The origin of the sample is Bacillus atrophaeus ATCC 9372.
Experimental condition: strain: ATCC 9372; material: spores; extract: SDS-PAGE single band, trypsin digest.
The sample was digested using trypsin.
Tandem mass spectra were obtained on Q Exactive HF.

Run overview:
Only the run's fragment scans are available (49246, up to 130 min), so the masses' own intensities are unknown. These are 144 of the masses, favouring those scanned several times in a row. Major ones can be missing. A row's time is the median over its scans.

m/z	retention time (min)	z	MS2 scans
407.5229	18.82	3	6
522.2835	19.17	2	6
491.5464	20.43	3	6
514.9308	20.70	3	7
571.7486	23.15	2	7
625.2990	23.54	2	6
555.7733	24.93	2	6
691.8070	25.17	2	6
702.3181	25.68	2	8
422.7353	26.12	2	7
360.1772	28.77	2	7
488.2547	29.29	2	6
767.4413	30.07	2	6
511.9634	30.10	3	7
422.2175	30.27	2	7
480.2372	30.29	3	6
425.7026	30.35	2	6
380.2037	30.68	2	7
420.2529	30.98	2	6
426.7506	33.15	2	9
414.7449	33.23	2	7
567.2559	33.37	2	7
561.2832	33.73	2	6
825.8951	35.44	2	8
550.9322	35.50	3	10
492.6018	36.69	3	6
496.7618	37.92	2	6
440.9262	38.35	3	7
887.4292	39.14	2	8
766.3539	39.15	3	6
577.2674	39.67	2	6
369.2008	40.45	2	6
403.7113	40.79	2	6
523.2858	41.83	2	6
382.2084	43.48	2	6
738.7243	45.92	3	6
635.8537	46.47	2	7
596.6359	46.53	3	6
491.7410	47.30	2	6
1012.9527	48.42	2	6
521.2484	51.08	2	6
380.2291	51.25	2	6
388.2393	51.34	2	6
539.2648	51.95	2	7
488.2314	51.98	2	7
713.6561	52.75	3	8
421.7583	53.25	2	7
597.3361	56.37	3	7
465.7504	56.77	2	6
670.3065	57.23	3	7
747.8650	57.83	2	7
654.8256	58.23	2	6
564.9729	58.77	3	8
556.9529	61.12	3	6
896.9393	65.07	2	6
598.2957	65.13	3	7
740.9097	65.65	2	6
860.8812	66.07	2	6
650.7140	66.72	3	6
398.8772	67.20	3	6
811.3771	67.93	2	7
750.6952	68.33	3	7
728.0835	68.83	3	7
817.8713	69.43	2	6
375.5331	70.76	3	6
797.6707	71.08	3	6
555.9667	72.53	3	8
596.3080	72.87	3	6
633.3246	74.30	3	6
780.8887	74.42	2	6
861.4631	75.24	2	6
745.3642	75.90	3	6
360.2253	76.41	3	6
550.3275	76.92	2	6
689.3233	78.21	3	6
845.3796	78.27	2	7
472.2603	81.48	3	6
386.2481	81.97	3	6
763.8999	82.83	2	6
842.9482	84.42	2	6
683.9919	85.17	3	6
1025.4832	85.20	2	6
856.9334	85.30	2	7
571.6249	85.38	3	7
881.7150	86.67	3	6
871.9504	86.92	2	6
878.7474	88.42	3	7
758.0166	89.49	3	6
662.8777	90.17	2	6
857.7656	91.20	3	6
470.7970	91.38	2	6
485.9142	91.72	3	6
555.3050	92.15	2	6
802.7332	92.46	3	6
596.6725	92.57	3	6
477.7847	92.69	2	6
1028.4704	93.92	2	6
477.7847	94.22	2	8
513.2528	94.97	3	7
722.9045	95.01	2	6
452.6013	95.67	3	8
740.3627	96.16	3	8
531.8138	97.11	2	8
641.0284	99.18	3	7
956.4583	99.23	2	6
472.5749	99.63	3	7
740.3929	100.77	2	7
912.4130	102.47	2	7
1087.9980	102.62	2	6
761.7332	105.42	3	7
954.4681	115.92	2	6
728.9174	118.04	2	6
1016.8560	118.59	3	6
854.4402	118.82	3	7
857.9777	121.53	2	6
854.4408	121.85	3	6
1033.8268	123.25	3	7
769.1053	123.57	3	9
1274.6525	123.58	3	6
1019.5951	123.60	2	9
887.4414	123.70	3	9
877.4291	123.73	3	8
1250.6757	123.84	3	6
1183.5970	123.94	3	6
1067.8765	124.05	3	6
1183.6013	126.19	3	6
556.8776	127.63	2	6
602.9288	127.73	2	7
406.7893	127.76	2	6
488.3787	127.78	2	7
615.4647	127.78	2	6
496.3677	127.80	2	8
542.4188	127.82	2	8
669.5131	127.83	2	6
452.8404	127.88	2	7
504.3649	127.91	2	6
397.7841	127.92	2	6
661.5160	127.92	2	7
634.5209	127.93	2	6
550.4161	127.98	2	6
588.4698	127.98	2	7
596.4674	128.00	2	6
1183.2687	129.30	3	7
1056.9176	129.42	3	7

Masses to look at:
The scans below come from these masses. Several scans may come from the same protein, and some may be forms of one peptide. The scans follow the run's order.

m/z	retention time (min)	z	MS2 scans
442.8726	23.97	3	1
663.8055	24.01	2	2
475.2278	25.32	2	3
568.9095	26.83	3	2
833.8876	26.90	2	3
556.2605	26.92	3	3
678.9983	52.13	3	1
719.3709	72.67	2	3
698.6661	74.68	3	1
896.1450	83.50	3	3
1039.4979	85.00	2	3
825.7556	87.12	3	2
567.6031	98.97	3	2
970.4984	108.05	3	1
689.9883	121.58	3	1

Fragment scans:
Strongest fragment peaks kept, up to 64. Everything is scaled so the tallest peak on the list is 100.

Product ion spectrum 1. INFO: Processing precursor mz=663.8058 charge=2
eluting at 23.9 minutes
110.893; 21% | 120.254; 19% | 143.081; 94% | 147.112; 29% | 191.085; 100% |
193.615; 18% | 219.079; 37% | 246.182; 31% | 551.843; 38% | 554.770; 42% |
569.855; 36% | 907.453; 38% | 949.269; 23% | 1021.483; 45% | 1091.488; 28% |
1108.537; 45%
Interpretation: SMSNGDTMKEVK (confidence 90%)
From: Peptidyl-prolyl cis-trans isomerase (BATR1942_09585, A0ABM5LY82)
Ion assignments: 191.085: a2, 1021.483: y9, 1108.537: y10, 554.770: y10++, 907.453: y8, 219.079: b2, 246.182: y2, 147.112: y1, 1091.488: y10-NH3

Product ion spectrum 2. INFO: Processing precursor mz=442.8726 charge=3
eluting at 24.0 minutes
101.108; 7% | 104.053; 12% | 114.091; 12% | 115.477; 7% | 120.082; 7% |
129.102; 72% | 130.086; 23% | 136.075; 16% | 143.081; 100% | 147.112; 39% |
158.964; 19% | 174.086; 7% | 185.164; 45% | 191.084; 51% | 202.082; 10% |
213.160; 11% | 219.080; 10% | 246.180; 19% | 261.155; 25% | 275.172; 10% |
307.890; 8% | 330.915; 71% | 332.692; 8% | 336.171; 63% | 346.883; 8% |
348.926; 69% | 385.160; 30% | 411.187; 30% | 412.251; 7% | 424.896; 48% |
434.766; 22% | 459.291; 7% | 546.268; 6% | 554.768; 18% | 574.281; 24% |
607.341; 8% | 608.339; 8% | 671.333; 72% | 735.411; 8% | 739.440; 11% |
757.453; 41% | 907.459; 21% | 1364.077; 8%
The same neutral mass as scan 1, in a different charge state and at about the same time. Recurring here: that scan's b2, y1, y2, y8 and y10++.
Interpretation: SMSNGDTMKEVK (confidence 90%)
From: Peptidyl-prolyl cis-trans isomerase (BATR1942_09585, A0ABM5LY82)
Ion assignments: 129.102: y1-H2O, 191.084: a2, 147.112: y1, 130.086: y1-NH3, 907.459: y8, 246.180: y2, 554.768: y10++, 104.053: imm(M), 219.080: b2, 735.411: y6, 101.108: imm(K)

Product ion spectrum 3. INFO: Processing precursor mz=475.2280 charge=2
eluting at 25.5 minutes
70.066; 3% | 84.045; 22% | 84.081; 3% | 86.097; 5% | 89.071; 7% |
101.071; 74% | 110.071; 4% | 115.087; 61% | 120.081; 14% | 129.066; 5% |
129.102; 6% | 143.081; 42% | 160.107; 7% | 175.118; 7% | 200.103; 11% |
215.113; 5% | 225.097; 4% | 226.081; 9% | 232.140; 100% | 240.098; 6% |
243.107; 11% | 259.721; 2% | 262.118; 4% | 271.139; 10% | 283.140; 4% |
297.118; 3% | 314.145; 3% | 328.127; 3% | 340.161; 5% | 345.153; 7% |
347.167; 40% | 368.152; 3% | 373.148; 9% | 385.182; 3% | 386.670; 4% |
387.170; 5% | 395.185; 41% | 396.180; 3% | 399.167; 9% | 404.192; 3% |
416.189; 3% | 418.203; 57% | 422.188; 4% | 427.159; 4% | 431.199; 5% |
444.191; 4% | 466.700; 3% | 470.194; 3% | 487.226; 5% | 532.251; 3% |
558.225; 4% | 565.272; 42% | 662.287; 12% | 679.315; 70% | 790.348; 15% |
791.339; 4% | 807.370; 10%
Interpretation: AAQNFADGR (confidence 99%)
From: Spore cortex protein (BATR1942_11680, A0ABM5LZT9)
Ion assignments: 232.140: y2, 101.071: imm(Q), 679.315: y6, 115.087: a2, 418.203: y4, 143.081: b2, 565.272: y5, 395.185: y7-H2O++, 347.167: y3, 84.045: imm(Q-NH3), 790.348: y7-NH3, 120.081: imm(F), 662.287: y6-NH3, 243.107: int QN, 200.103: int AQ, 271.139: b3, 807.370: y7, 175.118: y1, 215.113: y2-NH3, 431.199: y8-NH3++, 340.161: y6++, 283.140: y5++, 262.118: int NF, 314.145: int AQN, 385.182: b4, 368.152: b4-NH3, 404.192: y7++, 532.251: b5

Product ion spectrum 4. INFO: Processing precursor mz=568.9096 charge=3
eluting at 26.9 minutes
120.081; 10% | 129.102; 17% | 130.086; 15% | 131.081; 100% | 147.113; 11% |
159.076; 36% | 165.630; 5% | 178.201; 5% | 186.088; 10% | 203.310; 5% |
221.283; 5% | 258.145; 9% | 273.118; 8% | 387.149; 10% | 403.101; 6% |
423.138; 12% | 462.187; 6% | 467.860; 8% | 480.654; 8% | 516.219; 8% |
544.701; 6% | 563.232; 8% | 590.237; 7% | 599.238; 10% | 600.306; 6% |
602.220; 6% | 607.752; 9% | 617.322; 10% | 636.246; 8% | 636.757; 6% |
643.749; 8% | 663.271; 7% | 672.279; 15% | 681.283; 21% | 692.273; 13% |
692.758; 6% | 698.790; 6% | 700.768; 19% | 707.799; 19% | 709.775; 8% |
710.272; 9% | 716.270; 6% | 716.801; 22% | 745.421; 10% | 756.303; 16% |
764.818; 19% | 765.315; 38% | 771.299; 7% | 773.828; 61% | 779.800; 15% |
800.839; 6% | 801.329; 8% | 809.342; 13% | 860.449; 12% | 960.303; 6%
Interpretation: SANAFSNDDKNQVEK and a calcium ion in place of two protons (+37.947 Da), position not fixed by the fragments (confidence 90%)
From: Spore cortex protein (BATR1942_11680, A0ABM5LZT9)
Ion assignments: 131.081: a2, 773.828: y13++, 765.315: y13-NH3++, 159.076: b2, 716.801: y12++, 681.283: y11++, 707.799: y12-H2O++, 764.818: y13-H2O++, 129.102: y1-H2O, 779.800: b14++, 672.279: y11-H2O++, 130.086: y1-NH3, 809.342: y14++, 860.449: y7, 147.113: y1, 186.088: int AN, 120.081: imm(F), 599.238: y10-NH3++, 745.421: y6, 617.322: y5, 607.752: y10++, 258.145: y2-H2O, 273.118: b3, 516.219: y13+++, 563.232: parent-NH3+++, 771.299: b14-NH3++, 960.303: b9, 544.701: b10++, 800.839: y14-NH3++, 600.306: y5-NH3

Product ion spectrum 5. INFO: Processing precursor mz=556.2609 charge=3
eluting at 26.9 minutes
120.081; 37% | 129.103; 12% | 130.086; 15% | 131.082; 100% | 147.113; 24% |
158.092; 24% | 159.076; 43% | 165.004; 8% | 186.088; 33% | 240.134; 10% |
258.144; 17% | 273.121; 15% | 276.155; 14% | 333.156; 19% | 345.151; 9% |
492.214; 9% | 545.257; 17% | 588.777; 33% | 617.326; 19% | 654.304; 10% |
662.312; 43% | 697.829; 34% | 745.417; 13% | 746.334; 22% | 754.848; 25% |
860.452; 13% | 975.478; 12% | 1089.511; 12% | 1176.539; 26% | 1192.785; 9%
Compared with scan 4, the neutral mass is about 37.95 Da lighter. The peaks in common include that scan's b2, b3, y1, y5, y6 and y7. Moved by the same mass, divided by the ion's charge: scan 4's y10++ to 588.777, y11++ to 662.312, y12++ to 697.829, y13++ to 754.848.
Interpretation: SANAFSNDDKNQVEK (confidence 99%)
From: Spore cortex protein (BATR1942_11680, A0ABM5LZT9)
Ion assignments: 131.082: a2, 159.076: b2, 662.312: y11++, 120.081: imm(F), 697.829: y12++, 186.088: int AN, 588.777: y10++, 1176.539: y10, 754.848: y13++, 147.113: y1, 158.092: int AN-CO, 746.334: y13-NH3++, 617.326: y5, 333.156: int NAF, 258.144: y2-H2O, 545.257: y9++, 273.121: b3, 130.086: y1-NH3, 276.155: y2, 745.417: y6, 860.452: y7, 975.478: y8, 1089.511: y9, 129.103: y1-H2O

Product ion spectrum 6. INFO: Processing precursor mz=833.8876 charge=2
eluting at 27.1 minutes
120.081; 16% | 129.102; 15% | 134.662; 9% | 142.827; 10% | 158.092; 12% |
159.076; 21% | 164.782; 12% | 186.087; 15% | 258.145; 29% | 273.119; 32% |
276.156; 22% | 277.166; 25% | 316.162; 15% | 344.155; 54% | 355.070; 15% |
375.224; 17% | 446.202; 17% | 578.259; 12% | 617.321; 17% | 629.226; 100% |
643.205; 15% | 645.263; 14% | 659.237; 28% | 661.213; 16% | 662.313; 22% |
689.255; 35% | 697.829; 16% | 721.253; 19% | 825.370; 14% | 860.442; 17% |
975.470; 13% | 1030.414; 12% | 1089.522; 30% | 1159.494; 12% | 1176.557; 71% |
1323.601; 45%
Same neutral mass as scan 5, at another charge and at about the same time. The peaks in common include scan 5's y2, y5, y7, y8, y9, y10, y11++ and y12++.
Interpretation: SANAFSNDDKNQVEK (confidence 99%)
From: Spore cortex protein (BATR1942_11680, A0ABM5LZT9)
Ion assignments: 1176.557: y10, 344.155: b4, 1323.601: y11, 273.119: b3, 1089.522: y9, 258.145: y2-H2O, 662.313: y11++, 276.156: y2, 159.076: b2, 860.442: y7, 617.321: y5, 375.224: y3, 697.829: y12++, 120.081: imm(F), 186.087: int AN, 129.102: y1-H2O, 316.162: a4, 825.370: parent-NH3++, 975.470: y8, 158.092: int AN-CO, 578.259: b6

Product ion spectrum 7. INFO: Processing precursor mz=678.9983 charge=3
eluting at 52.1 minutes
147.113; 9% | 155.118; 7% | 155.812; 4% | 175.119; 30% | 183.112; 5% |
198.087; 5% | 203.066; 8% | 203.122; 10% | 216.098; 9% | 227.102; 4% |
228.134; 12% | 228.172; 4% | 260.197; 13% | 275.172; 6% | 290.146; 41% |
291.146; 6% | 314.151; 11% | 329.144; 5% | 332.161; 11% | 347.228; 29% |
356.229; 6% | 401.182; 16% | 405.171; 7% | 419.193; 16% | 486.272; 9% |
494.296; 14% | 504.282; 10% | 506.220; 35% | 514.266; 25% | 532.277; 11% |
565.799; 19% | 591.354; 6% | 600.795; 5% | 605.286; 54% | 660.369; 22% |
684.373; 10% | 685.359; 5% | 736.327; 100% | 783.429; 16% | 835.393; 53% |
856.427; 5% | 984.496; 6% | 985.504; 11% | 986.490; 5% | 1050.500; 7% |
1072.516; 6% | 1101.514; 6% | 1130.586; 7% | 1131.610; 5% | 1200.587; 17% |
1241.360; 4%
Interpretation: VKQVNDVSDSQVMVTDDR (confidence 99%)
From: Spore cortex protein (BATR1942_11680, A0ABM5LZT9)
Ion assignments: 736.327: y6, 605.286: y5, 835.393: y7, 290.146: y2, 506.220: y4, 175.119: y1, 1200.587: b11, 783.429: b7, 228.134: int QV, 332.161: int MVT, 314.151: int MVT-H2O, 985.504: b9, 684.373: b6, 216.098: int SQ, 203.066: int SD, 405.171: y3, 1050.500: y9, 1072.516: b10, 356.229: b3, 600.795: b11++, 198.087: int SQ-H2O, 329.144: int VND, 228.172: b2

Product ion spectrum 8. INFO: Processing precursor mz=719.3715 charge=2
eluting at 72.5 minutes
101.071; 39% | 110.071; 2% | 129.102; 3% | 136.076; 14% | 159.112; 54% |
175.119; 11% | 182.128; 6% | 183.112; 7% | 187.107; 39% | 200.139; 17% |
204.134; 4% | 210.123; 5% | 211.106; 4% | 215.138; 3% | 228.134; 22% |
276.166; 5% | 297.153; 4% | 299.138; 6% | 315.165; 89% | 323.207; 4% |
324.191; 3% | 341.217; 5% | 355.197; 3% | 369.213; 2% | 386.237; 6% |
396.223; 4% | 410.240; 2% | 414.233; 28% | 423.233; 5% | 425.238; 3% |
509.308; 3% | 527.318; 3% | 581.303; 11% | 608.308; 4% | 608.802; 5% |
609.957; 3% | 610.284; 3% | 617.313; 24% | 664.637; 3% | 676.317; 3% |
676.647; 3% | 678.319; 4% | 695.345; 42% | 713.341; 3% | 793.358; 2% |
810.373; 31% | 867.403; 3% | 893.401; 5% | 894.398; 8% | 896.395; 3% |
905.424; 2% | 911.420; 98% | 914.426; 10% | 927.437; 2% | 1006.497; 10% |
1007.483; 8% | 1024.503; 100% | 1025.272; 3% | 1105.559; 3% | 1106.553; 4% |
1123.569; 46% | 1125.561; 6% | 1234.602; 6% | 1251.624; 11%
Interpretation: SVQVLTDNGTFTR (confidence 99%)
From: Spore cortex protein (BATR1942_11680, A0ABM5LZT9)
Ion assignments: 1024.503: y9, 911.420: y8, 315.165: b3, 159.112: a2, 1123.569: y10, 695.345: y6, 101.071: imm(Q), 187.107: b2, 810.373: y7, 414.233: b4, 617.313: y11-H2O++, 228.134: int VQ, 200.139: int VQ-CO, 175.119: y1, 581.303: y5, 1251.624: y11, 1006.497: y9-H2O, 1007.483: y9-NH3, 894.398: y8-NH3, 1234.602: y11-NH3, 386.237: a4, 341.217: int QVL, 893.401: y8-H2O, 423.233: y3, 276.166: y2, 297.153: b3-H2O, 1106.553: y10-NH3, 396.223: b4-H2O, 678.319: y6-NH3, 527.318: b5, 1105.559: y10-H2O, 509.308: b5-H2O, 215.138: int LT

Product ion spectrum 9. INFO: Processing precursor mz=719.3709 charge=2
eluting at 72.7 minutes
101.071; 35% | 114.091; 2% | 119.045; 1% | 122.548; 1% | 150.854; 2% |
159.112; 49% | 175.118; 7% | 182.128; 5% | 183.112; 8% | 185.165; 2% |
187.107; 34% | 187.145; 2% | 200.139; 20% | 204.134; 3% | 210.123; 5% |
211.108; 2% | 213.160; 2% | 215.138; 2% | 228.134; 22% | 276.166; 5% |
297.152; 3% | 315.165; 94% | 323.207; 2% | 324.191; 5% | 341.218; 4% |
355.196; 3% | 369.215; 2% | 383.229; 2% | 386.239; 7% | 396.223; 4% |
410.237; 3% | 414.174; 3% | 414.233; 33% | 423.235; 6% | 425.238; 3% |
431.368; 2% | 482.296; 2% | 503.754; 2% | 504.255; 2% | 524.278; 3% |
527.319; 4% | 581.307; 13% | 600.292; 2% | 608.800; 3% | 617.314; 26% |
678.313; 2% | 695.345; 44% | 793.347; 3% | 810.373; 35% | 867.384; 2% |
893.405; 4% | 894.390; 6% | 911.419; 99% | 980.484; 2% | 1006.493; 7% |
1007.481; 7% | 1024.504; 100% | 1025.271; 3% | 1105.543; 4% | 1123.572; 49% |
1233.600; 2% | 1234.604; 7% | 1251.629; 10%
The same precursor as scan 8 and at about the same time. The peaks in common include scan 8's y3, y5, y6, y7, y8, y9, y10 and y11.
Interpretation: SVQVLTDNGTFTR (confidence 99%)
From: Spore cortex protein (BATR1942_11680, A0ABM5LZT9)
Ion assignments: 1024.504: y9, 911.419: y8, 315.165: b3, 159.112: a2, 1123.572: y10, 695.345: y6, 101.071: imm(Q), 810.373: y7, 187.107: b2, 414.233: b4, 617.314: y11-H2O++, 228.134: int VQ, 200.139: int VQ-CO, 581.307: y5, 1251.629: y11, 175.118: y1, 1006.493: y9-H2O, 1234.604: y11-NH3, 386.239: a4, 1007.481: y9-NH3, 423.235: y3, 894.390: y8-NH3, 276.166: y2, 341.218: int QVL, 893.405: y8-H2O, 527.319: b5, 396.223: b4-H2O, 297.152: b3-H2O, 793.347: y7-NH3, 524.278: y4, 678.313: y6-NH3, 185.165: int VL-CO, 187.145: int LT-CO, 213.160: int VL, 504.255: y9-H2O++ isotope, 503.754: y9-H2O++, 215.138: int LT

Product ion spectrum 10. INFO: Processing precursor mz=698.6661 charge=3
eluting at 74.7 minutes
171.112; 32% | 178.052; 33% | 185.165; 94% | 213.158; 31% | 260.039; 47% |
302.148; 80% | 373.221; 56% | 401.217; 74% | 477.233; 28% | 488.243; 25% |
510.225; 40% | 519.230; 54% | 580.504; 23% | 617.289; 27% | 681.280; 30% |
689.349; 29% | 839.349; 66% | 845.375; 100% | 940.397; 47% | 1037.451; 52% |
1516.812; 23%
Interpretation: VIPGFVSQGGDPTGTGM[Oxidation]GGSEK (confidence 90%)
From: Peptidyl-prolyl cis-trans isomerase (BATR1942_09585, A0ABM5LY82)
Ion assignments: 185.165: a2, 302.148: int PGF, 401.217: int PGFV, 839.349: y9, 519.230: y11++, 1037.451: y11, 940.397: y10, 510.225: y11-H2O++, 213.158: b2, 681.280: y7, 477.233: y5, 617.289: y7-CH4SO, 488.243: int PGFVS

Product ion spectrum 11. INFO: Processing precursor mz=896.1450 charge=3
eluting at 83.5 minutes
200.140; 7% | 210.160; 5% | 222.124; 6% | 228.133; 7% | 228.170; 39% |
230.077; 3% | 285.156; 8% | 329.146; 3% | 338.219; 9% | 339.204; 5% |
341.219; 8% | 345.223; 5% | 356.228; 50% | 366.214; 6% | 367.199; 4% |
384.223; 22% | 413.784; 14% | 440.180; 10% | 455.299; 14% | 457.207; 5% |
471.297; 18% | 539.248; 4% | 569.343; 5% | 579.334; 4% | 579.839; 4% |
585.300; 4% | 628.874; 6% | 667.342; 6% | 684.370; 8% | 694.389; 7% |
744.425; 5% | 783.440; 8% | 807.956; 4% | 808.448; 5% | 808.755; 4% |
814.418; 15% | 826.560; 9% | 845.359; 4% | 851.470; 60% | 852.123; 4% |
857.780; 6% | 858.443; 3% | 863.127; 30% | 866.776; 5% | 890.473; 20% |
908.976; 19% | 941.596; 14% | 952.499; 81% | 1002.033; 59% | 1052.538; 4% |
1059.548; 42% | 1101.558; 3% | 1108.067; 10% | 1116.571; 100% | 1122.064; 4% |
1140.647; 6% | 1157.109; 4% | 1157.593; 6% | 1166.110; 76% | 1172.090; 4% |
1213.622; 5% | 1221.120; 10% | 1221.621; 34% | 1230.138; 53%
Compared with scan 7, this peptide measures about 651.44 Da heavier. Shared peaks include scan 7's b2, b3, b6 and b7. Shifted by that mass: scan 7's y1 to 826.560 (y7 here), y2 to 941.596 (y8 here).
Interpretation: VKQVNDVSDSQVMVTDDRVIIAVR (confidence 99%)
From: Spore cortex protein (BATR1942_11680, A0ABM5LZT9)
Ion assignments: 1116.571: y20++, 952.499: y17++, 1166.110: y21++, 851.470: y15++, 1002.033: y18++, 1230.138: y22++, 356.228: b3, 1059.548: y19++, 228.170: b2, 1221.621: y22-NH3++, 863.127: y23+++, 890.473: parent-NH3+++, 908.976: y16++, 471.297: y8++, 455.299: b4, 941.596: y8, 413.784: y7++, 1221.120: y22-H2O++, 1108.067: y20-NH3++, 826.560: y7, 338.219: b3-H2O, 684.370: b6, 783.440: b7, 200.140: int QV-CO, 694.389: y12++, 228.133: int QV, 1140.647: y10-NH3, 667.342: b6-NH3, 1157.593: y21-NH3++, 628.874: y11++, 457.207: int QVND, 210.160: b2-H2O, 339.204: b3-NH3, 569.343: b5, 345.223: y3, 807.956: y14++, 1157.109: y21-H2O++, 579.839: y10++ isotope, 579.334: y10++, 329.146: int VND, 230.077: int ND

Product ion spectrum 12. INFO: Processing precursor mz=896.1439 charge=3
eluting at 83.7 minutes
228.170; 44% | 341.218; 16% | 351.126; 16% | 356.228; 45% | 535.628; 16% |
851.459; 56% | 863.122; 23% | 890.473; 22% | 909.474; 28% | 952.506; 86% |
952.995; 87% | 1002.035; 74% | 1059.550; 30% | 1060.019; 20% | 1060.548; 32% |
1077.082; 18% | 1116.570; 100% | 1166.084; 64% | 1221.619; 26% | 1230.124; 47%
The same precursor as scan 11 and at about the same time. Recurring here: that scan's y15++, y17++, y18++, y19++, y20++, y21++, y22++ and y23+++.
Interpretation: VKQVNDVSDSQVMVTDDRVIIAVR (confidence 90%)
From: Spore cortex protein (BATR1942_11680, A0ABM5LZT9)
Ion assignments: 1116.570: y20++, 952.506: y17++, 1002.035: y18++, 1166.084: y21++, 851.459: y15++, 1230.124: y22++, 356.228: b3, 228.170: b2, 1059.550: y19++, 1221.619: y22-NH3++, 863.122: y23+++, 890.473: parent-NH3+++

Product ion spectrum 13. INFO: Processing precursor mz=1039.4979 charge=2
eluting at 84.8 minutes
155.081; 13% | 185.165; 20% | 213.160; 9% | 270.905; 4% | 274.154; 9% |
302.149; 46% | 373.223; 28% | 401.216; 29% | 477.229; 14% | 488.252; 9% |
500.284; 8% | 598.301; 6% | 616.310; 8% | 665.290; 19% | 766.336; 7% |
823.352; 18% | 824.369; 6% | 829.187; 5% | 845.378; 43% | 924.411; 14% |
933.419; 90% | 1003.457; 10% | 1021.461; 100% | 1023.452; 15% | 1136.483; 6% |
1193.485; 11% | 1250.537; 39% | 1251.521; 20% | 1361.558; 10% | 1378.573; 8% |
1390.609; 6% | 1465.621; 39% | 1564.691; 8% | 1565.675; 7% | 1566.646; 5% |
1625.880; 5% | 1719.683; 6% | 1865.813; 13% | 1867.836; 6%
Against scan 10, the neutral mass is about 16.00 Da lighter. Recurring here: scan 10's b2 and y5. Moved by the same mass: that scan's y7 to 665.290, y9 to 823.352, y10 to 924.411, y11 to 1021.461.
Interpretation: VIPGFVSQGGDPTGTGMGGSEK (confidence 99%)
From: Peptidyl-prolyl cis-trans isomerase (BATR1942_09585, A0ABM5LY82)
Ion assignments: 1021.461: y11, 933.419: y20++, 302.149: int PGF, 1250.537: y14, 1465.621: y16, 401.216: int PGFV, 185.165: a2, 665.290: y7, 823.352: y9, 924.411: y10, 477.229: y5, 155.081: int PG, 1865.813: y20, 1003.457: y11-H2O, 1361.558: y15-NH3, 488.252: int PGFVS, 213.160: b2, 1564.691: y17, 1378.573: y15, 616.310: int PGFVSQ, 766.336: y8, 1136.483: y12

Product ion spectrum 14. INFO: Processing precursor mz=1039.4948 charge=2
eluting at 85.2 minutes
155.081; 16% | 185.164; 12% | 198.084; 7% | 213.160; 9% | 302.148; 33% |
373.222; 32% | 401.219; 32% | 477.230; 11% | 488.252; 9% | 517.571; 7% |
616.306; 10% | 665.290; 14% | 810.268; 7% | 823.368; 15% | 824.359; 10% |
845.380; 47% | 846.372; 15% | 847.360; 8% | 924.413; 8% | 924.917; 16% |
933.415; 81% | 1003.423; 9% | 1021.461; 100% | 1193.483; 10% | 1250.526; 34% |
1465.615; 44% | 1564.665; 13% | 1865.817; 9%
Same precursor as scan 13 and at about the same time. The peaks in common include that scan's y9, y10, y11, y14, y16, y17, y20 and y20++.
Interpretation: VIPGFVSQGGDPTGTGMGGSEK (confidence 90%)
From: Peptidyl-prolyl cis-trans isomerase (BATR1942_09585, A0ABM5LY82)
Ion assignments: 1021.461: y11, 933.415: y20++, 1465.615: y16, 1250.526: y14, 302.148: int PGF, 401.219: int PGFV, 155.081: int PG, 924.917: y20-NH3++, 823.368: y9, 665.290: y7, 1564.665: y17, 185.164: a2, 477.230: y5, 616.306: int PGFVSQ, 488.252: int PGFVS, 213.160: b2, 1865.817: y20, 924.413: y10

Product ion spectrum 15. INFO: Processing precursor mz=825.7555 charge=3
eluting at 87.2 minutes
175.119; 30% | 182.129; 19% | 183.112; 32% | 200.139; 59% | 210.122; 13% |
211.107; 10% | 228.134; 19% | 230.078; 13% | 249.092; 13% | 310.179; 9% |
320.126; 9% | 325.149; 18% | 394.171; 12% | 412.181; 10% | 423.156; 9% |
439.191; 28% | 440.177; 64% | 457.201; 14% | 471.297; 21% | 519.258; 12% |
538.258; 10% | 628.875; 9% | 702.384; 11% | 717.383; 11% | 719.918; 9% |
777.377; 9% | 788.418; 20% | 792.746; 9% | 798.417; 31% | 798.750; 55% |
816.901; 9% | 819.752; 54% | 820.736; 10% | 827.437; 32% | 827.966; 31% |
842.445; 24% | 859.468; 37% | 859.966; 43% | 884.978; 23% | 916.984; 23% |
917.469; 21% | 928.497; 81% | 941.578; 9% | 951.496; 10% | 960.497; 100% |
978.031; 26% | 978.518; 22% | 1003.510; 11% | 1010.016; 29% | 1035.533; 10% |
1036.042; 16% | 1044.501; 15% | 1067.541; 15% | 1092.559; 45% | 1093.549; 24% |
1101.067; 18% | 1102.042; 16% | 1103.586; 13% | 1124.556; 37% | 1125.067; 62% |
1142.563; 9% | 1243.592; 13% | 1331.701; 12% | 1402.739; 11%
Compared with scan 11, the neutral mass is about 211.17 Da lighter. The peaks in common include scan 11's y8, y8++ and y11++. Shifted by that mass, divided by the ion's charge: scan 11's y14++ to 702.384 (y12++ here), y22++ to 1124.556 (y20++ here).
Interpretation: QVNDVSDSQVM[Oxidation]VTDDRVIIAVR (confidence 90%)
From: Spore cortex protein (BATR1942_11680, A0ABM5LZT9)
Ion assignments: 960.497: y17++, 928.497: y17-CH4SO++, 440.177: b4-NH3, 1125.067: y20++ isotope, 200.139: a2, 819.752: parent-H2O+++, 1092.559: y20-CH4SO++, 859.966: y15++ isotope, 1124.556: y20++, 859.468: y15++, 175.119: y1, 1010.016: y18++, 439.191: b4-H2O, 978.031: y18-CH4SO++, 884.978: y16-CH4SO++, 916.984: y16++, 471.297: y8++, 228.134: b2, 325.149: b3-NH3, 1067.541: y19++, 457.201: b4, 210.122: b2-H2O, 230.078: int ND, 702.384: y12++, 211.107: b2-NH3, 951.496: y17-H2O++, 538.258: b5-H2O, 941.578: y8, 1142.563: b21-NH3++, 628.875: y11++

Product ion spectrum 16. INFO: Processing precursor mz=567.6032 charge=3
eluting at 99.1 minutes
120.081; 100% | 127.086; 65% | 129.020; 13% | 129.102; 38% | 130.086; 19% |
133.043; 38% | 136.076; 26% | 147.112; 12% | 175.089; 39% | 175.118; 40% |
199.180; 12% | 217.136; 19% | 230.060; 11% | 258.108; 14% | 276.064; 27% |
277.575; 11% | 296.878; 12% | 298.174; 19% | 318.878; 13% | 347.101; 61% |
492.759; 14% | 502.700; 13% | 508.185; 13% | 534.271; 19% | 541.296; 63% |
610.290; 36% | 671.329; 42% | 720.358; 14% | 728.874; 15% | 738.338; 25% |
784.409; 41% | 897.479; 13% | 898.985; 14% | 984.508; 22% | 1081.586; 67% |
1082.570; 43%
Interpretation: AMC[Carbamidomethyl]DAAPSIIHLMDR (confidence 90%)
From: succinate dehydrogenase (sdhA, A0ABM5M012)
Ion assignments: 1081.586: y9, 541.296: y9++, 347.101: int C[Carbamidomethyl]DA, 671.329: y5, 784.409: y6, 175.118: y1, 175.089: a2, 133.043: imm(C(cam)), 298.174: int PSI, 534.271: y4, 258.108: int DAA, 492.759: y8++

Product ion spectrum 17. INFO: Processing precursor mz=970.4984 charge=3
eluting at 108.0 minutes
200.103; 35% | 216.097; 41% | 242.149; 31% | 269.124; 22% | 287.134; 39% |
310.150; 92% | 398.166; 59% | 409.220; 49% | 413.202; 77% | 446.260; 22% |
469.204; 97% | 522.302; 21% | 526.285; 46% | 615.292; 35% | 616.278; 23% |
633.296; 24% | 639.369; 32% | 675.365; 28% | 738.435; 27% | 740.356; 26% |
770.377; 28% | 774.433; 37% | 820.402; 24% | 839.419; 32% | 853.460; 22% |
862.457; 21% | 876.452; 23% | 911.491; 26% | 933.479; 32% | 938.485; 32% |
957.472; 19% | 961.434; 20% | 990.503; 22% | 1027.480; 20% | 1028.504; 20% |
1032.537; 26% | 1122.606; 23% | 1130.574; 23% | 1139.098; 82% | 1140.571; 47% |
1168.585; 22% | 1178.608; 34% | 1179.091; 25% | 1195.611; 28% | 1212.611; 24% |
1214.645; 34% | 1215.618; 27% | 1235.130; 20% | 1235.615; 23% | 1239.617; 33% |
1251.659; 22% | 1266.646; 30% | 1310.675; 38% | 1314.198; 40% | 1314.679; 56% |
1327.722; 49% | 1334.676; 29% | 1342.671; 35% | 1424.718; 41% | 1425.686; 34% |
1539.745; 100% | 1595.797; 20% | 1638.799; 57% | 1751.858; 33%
Interpretation: no reliable match
Some peaks fit a peptide that may have been co-isolated: QASQAFPSIDILVNNAAEQHVQTGIEK (3+), giving 200.103: b2, 287.134: b3, 446.260: y4, 633.296: b6, 675.365: y6, 774.433: y7, 911.491: y8, 1310.675: y12, 1424.718: y13

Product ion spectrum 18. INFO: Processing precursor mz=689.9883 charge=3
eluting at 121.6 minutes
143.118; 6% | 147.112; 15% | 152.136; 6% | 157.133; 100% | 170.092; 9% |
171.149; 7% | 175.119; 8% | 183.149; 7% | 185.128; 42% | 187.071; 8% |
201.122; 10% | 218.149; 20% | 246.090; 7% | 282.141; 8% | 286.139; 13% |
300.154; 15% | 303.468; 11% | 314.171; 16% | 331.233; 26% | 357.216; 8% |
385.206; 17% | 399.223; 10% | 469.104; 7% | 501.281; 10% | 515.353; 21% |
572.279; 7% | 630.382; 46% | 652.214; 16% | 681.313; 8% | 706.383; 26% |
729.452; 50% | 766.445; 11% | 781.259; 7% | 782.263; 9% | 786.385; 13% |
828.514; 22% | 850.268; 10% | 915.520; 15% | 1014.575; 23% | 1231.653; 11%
Interpretation: no reliable match

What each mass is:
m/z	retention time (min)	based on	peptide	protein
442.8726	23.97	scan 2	SMSNGDTMKEVK	Peptidyl-prolyl cis-trans isomerase (A0ABM5LY82)
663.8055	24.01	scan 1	SMSNGDTMKEVK	Peptidyl-prolyl cis-trans isomerase (A0ABM5LY82)
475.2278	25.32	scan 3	AAQNFADGR	Spore cortex protein (A0ABM5LZT9)
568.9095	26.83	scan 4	SANAFSNDDKNQVEK, carrying a calcium ion in place of two protons (+37.947 Da) at an undetermined site	Spore cortex protein (A0ABM5LZT9)
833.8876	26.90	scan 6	SANAFSNDDKNQVEK	Spore cortex protein (A0ABM5LZT9)
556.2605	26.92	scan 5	SANAFSNDDKNQVEK	Spore cortex protein (A0ABM5LZT9)
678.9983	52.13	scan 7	VKQVNDVSDSQVMVTDDR	Spore cortex protein (A0ABM5LZT9)
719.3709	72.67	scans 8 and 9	SVQVLTDNGTFTR	Spore cortex protein (A0ABM5LZT9)
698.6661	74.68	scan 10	VIPGFVSQGGDPTGTGM[Oxidation]GGSEK	Peptidyl-prolyl cis-trans isomerase (A0ABM5LY82)
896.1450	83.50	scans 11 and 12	VKQVNDVSDSQVMVTDDRVIIAVR	Spore cortex protein (A0ABM5LZT9)
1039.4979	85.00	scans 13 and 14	VIPGFVSQGGDPTGTGMGGSEK	Peptidyl-prolyl cis-trans isomerase (A0ABM5LY82)
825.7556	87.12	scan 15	QVNDVSDSQVM[Oxidation]VTDDRVIIAVR	Spore cortex protein (A0ABM5LZT9)
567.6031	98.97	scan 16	AMC[Carbamidomethyl]DAAPSIIHLMDR	sdhA
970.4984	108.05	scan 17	no label	-
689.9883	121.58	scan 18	no label	-

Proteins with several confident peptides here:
- Scans 1, 2, 10, 13 and 14: 2 peptides of Peptidyl-prolyl cis-trans isomerase (BATR1942_09585, A0ABM5LY82). These scans cover residues 48-69 and 130-141 of its 146 residues.
- Scans 3, 4, 5, 6, 7, 8, 9, 11, 12 and 15: 6 peptides of Spore cortex protein (BATR1942_11680, A0ABM5LZT9). These scans cover residues 135-195 of its 202 residues.